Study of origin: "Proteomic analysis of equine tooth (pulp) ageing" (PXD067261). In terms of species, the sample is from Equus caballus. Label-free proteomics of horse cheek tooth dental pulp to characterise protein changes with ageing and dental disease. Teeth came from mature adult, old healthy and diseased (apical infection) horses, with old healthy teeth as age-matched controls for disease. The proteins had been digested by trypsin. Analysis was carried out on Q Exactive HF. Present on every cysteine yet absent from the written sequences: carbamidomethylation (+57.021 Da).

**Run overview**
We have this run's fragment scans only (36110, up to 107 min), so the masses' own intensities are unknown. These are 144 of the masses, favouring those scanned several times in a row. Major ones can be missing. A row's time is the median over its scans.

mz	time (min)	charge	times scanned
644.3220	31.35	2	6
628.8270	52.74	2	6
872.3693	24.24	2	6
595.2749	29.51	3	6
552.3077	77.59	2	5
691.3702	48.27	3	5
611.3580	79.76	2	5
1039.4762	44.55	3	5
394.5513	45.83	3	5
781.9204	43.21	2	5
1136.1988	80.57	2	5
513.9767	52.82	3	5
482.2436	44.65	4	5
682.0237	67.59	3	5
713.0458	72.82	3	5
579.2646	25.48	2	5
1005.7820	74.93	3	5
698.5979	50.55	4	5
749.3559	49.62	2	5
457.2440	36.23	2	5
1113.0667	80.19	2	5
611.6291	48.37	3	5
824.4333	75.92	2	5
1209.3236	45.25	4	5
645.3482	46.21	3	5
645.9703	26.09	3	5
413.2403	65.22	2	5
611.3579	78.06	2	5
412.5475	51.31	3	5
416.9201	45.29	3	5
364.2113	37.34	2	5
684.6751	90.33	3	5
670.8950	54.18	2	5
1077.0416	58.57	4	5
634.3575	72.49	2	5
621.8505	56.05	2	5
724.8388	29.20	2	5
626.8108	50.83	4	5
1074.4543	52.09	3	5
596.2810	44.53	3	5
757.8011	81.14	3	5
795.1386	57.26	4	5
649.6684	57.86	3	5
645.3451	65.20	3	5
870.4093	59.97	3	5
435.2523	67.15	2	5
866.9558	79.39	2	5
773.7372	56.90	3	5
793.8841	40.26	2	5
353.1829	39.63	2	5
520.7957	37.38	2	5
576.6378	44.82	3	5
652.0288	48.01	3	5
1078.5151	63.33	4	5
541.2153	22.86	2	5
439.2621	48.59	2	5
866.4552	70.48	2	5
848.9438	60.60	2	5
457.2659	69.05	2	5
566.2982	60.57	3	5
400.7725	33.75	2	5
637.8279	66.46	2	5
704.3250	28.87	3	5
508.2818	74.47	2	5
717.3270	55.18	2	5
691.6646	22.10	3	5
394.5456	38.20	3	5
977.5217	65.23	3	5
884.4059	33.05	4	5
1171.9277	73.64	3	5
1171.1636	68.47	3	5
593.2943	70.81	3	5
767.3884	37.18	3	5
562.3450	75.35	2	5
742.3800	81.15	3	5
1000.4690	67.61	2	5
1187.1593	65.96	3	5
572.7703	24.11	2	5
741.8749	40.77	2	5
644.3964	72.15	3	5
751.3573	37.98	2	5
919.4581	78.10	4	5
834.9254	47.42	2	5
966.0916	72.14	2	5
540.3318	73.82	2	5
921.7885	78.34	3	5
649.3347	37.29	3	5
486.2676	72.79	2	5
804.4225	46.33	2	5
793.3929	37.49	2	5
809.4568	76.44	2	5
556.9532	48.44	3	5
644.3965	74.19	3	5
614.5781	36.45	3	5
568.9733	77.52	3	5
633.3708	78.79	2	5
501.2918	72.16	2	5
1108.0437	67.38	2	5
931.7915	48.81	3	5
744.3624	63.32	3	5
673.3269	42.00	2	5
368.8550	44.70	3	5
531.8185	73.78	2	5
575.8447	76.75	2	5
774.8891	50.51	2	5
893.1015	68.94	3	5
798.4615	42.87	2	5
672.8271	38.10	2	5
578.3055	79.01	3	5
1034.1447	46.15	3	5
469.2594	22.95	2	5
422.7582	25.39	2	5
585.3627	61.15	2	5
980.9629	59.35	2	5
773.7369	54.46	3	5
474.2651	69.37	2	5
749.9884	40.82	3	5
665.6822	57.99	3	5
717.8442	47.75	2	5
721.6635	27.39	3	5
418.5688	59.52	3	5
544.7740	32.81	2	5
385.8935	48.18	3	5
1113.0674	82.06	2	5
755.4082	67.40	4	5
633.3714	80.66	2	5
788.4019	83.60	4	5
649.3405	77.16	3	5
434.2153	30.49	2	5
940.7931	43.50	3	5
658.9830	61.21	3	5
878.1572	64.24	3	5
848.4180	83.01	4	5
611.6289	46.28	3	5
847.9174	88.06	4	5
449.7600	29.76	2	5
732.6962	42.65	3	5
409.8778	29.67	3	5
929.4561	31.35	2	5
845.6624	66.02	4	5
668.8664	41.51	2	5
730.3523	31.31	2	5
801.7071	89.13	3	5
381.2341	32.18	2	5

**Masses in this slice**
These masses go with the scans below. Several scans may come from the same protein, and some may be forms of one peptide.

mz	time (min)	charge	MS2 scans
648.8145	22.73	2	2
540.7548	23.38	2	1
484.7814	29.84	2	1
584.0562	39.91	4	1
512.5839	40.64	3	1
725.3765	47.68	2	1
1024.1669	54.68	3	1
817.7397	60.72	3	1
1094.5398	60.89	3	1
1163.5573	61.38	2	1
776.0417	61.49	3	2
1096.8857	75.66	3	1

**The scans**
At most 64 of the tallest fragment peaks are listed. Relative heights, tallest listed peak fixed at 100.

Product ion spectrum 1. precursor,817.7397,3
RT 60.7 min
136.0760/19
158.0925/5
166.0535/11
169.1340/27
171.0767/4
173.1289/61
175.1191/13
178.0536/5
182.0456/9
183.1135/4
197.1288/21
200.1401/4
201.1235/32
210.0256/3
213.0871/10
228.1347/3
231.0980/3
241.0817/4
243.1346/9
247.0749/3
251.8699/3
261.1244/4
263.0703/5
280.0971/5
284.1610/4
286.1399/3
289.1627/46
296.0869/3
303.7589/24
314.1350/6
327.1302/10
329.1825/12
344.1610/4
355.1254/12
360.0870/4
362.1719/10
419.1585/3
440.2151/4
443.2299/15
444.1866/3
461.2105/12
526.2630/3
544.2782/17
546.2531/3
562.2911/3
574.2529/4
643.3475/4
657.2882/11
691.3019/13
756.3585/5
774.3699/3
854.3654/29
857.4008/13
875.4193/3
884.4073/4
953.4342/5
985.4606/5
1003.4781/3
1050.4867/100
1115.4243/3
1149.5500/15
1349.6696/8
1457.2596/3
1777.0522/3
Annotation: 175.1191 [y1 +R], 289.1627 [y3 +GG], 461.2105 [y5 +GD], 691.3019 [y7 +TE], 854.3654 [y8 +Y], 953.4342 [y9 +V], 1050.4867 [y10 +P], 1149.5500 [y11 +V], 1349.6696 [y13 +TV], 201.1235 [b2 +SL], 329.1825 [b3 +Q], 1003.4781 [b9], 158.0925 [y1-NH3], 444.1866 [y5-NH3], 183.1135 [b2-H2O], 985.4606 [b9-H2O], 173.1289 [a2], 169.1340 [int(VP-CO)], 197.1288 [int(VP)], 213.0871 [int(PD)], 231.0980 [int(TE)], 261.1244 [int(PY)], 314.1350 [int(PDT)], 344.1610 [int(TPY-H2O)], 362.1719 [int(TPY)], 562.2911 [int(PYTVT)], 574.2529 [int(PDTPY)], 136.0760 [imm Y]
Proposed sequence: SLQPDTPYTVTVVPVYTEGDGGR
Certainty: confident, 99%

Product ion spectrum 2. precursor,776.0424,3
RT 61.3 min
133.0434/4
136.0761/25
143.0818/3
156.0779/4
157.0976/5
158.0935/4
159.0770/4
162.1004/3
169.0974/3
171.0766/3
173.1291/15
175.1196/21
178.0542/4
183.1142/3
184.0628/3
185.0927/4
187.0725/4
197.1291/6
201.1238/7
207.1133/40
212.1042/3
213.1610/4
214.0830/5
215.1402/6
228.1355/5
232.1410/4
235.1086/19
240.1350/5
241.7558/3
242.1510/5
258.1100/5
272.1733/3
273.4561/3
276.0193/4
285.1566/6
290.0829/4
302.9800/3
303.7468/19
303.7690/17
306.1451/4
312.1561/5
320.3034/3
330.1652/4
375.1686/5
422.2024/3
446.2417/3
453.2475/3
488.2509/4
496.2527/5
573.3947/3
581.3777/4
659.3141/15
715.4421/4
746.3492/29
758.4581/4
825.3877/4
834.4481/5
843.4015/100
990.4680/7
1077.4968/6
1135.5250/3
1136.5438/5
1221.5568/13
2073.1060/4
Annotation: 175.1196 [y1 +R], 496.2527 [y4 +SAY], 659.3141 [y5 +Y], 330.1652 [y5++], 746.3492 [y6 +S], 843.4015 [y7 +P], 422.2024 [y7++], 990.4680 [y8 +F], 1077.4968 [y9 +S], 1221.5568 [y11 +SG], 825.3877 [y15++], 235.1086 [b2 +SF], 306.1451 [b3 +A], 158.0935 [y1-NH3], 375.1686 [b4-H2O], 207.1133 [a2], 157.0976 [int(GV)], 159.0770 [int(AS)], 173.1291 [int(SL-CO)], 183.1142 [int(SL-H2O)], 185.0927 [int(PS)], 201.1238 [int(SL)], 228.1355 [int(VQ)], 285.1566 [int(VQG)], 136.0761 [imm Y]
Proposed sequence: SFASVQGVSLESGSFPSYSAYR
Certainty: confident, 99%

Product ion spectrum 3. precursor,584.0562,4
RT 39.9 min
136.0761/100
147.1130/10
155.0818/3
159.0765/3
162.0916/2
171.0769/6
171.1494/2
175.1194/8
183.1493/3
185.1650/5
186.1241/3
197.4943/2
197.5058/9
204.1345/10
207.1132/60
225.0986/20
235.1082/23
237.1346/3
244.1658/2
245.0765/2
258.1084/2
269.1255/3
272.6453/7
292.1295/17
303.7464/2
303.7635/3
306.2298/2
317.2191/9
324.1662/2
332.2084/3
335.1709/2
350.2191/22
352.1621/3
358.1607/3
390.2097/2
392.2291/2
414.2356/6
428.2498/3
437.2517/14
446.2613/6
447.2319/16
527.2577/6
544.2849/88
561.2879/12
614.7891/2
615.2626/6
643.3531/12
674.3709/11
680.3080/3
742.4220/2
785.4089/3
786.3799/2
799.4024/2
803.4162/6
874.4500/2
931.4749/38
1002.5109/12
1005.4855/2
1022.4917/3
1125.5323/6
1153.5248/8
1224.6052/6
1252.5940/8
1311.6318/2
Annotation: 175.1194 [y1 +R], 390.2097 [y3 +NT], 447.2319 [y4 +G], 544.2849 [y5 +P], 272.6453 [y5++], 643.3531 [y6 +V], 742.4220 [y7 +V], 350.2191 [b3 +IVH], 437.2517 [b4 +S], 527.2577 [y5-NH3], 332.2084 [b3-H2O], 874.4500 [b9-H2O], 786.3799 [b15-H2O++], 185.1650 [a2], 258.1084 [int(EAG)], 269.1255 [int(PGN)], 324.1662 [int(VHS)]
Proposed sequence: IVHSPEAGTRPPESMVVPGNTR with an M+2 precursor
Certainty: fairly confident, 90%

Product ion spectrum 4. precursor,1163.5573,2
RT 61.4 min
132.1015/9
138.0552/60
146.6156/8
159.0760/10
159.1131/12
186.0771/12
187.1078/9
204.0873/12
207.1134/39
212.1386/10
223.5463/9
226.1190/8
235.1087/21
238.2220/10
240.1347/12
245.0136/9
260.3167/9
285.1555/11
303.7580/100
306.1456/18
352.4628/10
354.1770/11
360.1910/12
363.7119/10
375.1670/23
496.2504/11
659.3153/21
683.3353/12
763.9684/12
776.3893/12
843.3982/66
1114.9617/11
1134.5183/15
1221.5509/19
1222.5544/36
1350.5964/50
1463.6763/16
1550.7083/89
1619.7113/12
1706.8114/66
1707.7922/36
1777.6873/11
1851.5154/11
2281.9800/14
Same neutral mass as scan 2, in a different charge state and at about the same time. Recurring here: scan 2's b2, b3, y4, y5, y7 and y11.
Annotation: 496.2504 [y4], 659.3153 [y5 +Y], 843.3982 [y7 +PS], 1134.5183 [y10 +GSF], 1221.5509 [y11 +S], 1350.5964 [y12 +E], 1463.6763 [y13 +L], 1550.7083 [y14 +S], 1706.8114 [y16 +GV], 235.1087 [b2 +SF], 306.1456 [b3 +A], 776.3893 [b8], 375.1670 [b4-H2O], 207.1134 [a2], 159.0760 [int(AS)], 159.1131 [int(SV-CO)], 187.1078 [int(SV)], 285.1555 [int(VQG)]
Proposed sequence: SFASVQGVSLESGSFPSYSAYR
Certainty: confident, 99%

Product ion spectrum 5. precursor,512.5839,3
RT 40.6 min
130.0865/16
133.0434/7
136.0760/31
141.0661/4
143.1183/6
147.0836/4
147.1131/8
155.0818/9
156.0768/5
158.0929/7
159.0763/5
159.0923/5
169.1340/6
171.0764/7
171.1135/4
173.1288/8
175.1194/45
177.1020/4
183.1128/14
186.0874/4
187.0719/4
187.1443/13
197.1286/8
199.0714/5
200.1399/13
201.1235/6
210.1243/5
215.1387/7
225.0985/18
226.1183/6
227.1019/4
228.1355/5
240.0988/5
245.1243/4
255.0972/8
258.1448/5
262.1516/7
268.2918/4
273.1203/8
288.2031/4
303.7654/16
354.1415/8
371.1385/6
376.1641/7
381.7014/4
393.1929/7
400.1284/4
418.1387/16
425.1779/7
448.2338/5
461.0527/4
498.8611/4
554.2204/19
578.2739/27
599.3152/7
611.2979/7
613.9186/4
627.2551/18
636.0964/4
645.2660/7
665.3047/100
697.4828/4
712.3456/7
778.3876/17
Annotation: 175.1194 [y1 +R], 262.1516 [y2 +S], 393.1929 [y3 +M], 578.2739 [y5 +GQ], 665.3047 [y6 +S], 778.3876 [y7 +I], 228.1355 [b2 +QV], 645.2660 [b5 +CEQ], 158.0929 [y1-NH3], 245.1243 [y2-NH3], 376.1641 [y3-NH3], 210.1243 [b2-H2O], 371.1385 [b3-NH3], 627.2551 [b5-H2O], 200.1399 [a2], 173.1288 [int(IS-CO)], 183.1128 [int(IS-H2O)], 186.0874 [int(GQ)], 201.1235 [int(IS)], 258.1448 [int(ISG)], 273.1203 [int(SGQ)], 400.1284 [int(CEQ-H2O)], 418.1387 [int(CEQ)], 133.0434 [imm C(cam)]
Proposed sequence: QVCEQLISGQMSR
Certainty: confident, 99%

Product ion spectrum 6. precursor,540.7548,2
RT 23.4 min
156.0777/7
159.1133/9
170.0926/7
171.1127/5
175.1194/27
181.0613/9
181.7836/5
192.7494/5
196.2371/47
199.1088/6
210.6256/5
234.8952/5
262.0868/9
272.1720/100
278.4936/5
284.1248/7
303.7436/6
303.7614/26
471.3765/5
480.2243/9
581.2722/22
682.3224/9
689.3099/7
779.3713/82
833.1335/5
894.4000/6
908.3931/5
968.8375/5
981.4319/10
Annotation: 175.1194 [y1 +R], 480.2243 [y4 +SSM], 581.2722 [y5 +T], 682.3224 [y6 +T], 779.3713 [y7 +P], 894.4000 [y8 +D], 981.4319 [y9 +S], 284.1248 [b3-H2O], 159.1133 [a2]
Proposed sequence: VSDPTTSSMR
Certainty: confident, 99%

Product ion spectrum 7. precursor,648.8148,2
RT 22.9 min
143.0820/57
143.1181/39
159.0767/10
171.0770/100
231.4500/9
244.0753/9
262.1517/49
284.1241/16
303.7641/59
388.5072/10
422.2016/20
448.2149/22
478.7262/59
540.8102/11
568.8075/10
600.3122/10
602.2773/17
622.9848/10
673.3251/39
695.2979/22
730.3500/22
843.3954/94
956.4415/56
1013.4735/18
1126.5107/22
Annotation: 262.1517 [y2 +SR], 448.2149 [y4 +GE], 673.3251 [y6 +PQ], 730.3500 [y7 +G], 843.3954 [y8 +P[Oxidation]], 422.2016 [y8++], 956.4415 [y9 +P[Oxidation]], 478.7262 [y9++], 1013.4735 [y10 +G], 1126.5107 [y11 +P[Oxidation]], 143.1181 [a2], 143.0820 [int(P[Oxidation]G-CO)], 171.0770 [int(P[Oxidation]G)], 284.1241 [int(P[Oxidation]GP[Oxidation])]
Proposed sequence: GLP[Oxidation]GP[Oxidation]P[Oxidation]GPQGESR
Certainty: fairly confident, 90%

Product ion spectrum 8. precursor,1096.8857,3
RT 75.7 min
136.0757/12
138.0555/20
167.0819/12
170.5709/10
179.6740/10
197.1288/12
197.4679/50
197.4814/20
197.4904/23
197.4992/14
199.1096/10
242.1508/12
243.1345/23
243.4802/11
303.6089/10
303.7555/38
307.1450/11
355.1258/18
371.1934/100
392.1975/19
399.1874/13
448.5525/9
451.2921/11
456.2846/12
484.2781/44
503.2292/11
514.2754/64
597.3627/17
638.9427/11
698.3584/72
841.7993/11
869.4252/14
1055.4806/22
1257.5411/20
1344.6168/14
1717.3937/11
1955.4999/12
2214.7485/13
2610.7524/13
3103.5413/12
Annotation: 514.2754 [y5], 698.3584 [y7 +PS], 869.4252 [y9 +GN], 1055.4806 [y11 +GE], 1257.5411 [y13 +SD], 243.1345 [b2 +LE], 371.1934 [b3 +Q], 484.2781 [b4 +L], 597.3627 [b5 +I], 456.2846 [a4], 199.1096 [int(TP)], 242.1508 [int(QL)], 136.0757 [imm Y]
Proposed sequence: LEQLIPDTPYSVNIVALYSDGEGNPSPGQGR with an M+2 precursor
Certainty: fairly confident, 90%

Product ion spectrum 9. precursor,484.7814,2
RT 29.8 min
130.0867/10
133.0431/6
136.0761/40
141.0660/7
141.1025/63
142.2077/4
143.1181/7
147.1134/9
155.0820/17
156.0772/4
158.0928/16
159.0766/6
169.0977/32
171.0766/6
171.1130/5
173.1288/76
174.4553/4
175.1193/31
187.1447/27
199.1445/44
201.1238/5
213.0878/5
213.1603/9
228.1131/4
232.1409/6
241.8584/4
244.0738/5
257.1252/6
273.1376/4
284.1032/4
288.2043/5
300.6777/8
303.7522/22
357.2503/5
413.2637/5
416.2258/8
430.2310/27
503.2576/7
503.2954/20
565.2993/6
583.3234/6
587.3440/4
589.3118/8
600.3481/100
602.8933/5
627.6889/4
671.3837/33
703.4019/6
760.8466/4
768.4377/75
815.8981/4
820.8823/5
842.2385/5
Annotation: 175.1193 [y1 +R], 288.2043 [y2 +L], 503.2954 [y4 +TN], 600.3481 [y5 +P], 300.6777 [y5++], 671.3837 [y6 +A], 768.4377 [y7 +P], 201.1238 [b2 +TV], 158.0928 [y1-NH3], 583.3234 [y5-NH3], 173.1288 [a2], 141.1025 [int(PA-CO)], 169.0977 [int(PA)]
Proposed sequence: TVPAPTNLR
Certainty: confident, 99%

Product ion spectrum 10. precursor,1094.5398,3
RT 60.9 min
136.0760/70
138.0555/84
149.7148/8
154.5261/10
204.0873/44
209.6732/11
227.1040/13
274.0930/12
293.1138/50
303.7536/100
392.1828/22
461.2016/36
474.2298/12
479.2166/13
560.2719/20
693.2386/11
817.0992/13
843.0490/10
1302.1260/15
Annotation: 1302.1260 [y25++], 293.1138 [b2 +YE], 392.1828 [b3 +V], 479.2166 [b4 +S], 461.2016 [b4-H2O], 560.2719 [b5-H2O], 227.1040 [int(PE)], 136.0760 [imm Y]
Proposed sequence: YEVSVVPEYFSGPGSPLTGNAATEEVRGNPR with an M+2 precursor
Certainty: tentative, 60%

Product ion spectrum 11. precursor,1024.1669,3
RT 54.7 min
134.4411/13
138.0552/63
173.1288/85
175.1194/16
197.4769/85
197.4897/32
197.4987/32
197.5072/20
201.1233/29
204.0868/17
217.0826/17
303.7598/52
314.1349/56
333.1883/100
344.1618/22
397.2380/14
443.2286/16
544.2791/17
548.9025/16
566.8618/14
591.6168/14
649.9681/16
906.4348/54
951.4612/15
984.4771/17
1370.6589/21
Annotation: 175.1194 [y1 +R], 333.1883 [y3 +TG], 906.4348 [y9], 1370.6589 [y26++], 201.1233 [b2 +SL], 173.1288 [a2], 314.1349 [int(PDT)]
Proposed sequence: SLQPDTPYTVTVVPVYTEGDGGRTSDTGR with an M+2 precursor
Certainty: tentative, 50%
Other possibilities: SLQ[Deamidated]PDTPYTVTVVPVYTEGDGGRTSDTGR with an M+1 precursor (doubtful, 10%)

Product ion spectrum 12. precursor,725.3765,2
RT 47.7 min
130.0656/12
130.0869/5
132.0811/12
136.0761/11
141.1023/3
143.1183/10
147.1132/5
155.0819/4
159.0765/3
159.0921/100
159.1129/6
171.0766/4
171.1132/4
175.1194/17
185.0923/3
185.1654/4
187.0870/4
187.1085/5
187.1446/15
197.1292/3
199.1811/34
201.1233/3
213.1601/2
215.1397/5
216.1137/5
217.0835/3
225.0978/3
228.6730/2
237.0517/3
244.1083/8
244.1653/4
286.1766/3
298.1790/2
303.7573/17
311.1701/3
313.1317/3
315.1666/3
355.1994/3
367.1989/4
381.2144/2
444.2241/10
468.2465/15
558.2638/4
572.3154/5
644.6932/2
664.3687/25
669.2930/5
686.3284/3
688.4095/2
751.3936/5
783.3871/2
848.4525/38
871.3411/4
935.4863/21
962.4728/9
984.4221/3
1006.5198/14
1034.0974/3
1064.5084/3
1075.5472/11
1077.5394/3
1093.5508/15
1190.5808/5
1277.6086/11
Annotation: 147.1132 [y1 +K], 367.1989 [y3 +GY], 468.2465 [y4 +T], 664.3687 [y6 +PV], 751.3936 [y7 +S], 848.4525 [y8 +P], 935.4863 [y9 +S], 1006.5198 [y10 +A], 1093.5508 [y11 +S], 171.1132 [b2 +LG], 444.2241 [b4 +WS], 130.0869 [y1-NH3], 1075.5472 [y11-H2O], 143.1183 [a2], 159.0765 [int(SA)], 185.0923 [int(SP)], 197.1292 [int(PV)], 201.1233 [int(VT)], 216.1137 [int(GW-CO)], 244.1083 [int(GW)], 298.1790 [int(PVT)], 355.1994 [int(PVTG)], 381.2144 [int(PSPV)], 136.0761 [imm Y], 159.0921 [imm W]
Proposed sequence: LGWSASPSPVTGYK
Certainty: confident, 99%

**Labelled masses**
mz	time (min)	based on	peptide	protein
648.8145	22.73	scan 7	GLP[Oxidation]GP[Oxidation]P[Oxidation]GPQGESR	COL12A1
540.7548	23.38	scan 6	VSDPTTSSMR	COL12A1
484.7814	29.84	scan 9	TVPAPTNLR	COL12A1
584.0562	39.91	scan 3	IVHSPEAGTRPPESMVVPGNTR with an M+2 precursor	COL12A1
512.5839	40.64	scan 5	QVCEQLISGQMSR	COL12A1
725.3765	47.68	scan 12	LGWSASPSPVTGYK	COL12A1
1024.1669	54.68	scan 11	SLQPDTPYTVTVVPVYTEGDGGRTSDTGR with an M+2 precursor (uncertain)	COL12A1, if the peptide is right
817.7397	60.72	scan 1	SLQPDTPYTVTVVPVYTEGDGGR	COL12A1
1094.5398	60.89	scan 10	YEVSVVPEYFSGPGSPLTGNAATEEVRGNPR with an M+2 precursor (uncertain)	COL12A1, if the peptide is right
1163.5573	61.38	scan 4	SFASVQGVSLESGSFPSYSAYR	COL12A1
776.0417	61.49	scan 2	SFASVQGVSLESGSFPSYSAYR	COL12A1
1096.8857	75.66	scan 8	LEQLIPDTPYSVNIVALYSDGEGNPSPGQGR with an M+2 precursor	COL12A1

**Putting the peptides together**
- Scans 1, 2, 3, 4, 5, 6, 7, 8, 9 and 12: 9 peptides of Collagen alpha-1(XII) chain (COL12A1, A0A3Q2HPX3). These scans cover residues 352-365, 822-831, 1654-1662, 1904-1926, 1968-1989, 1993-2023, 2535-2556, 2912-2924 and 3000-3012 of its 3120 residues. Scans 10 and 11 may belong here too.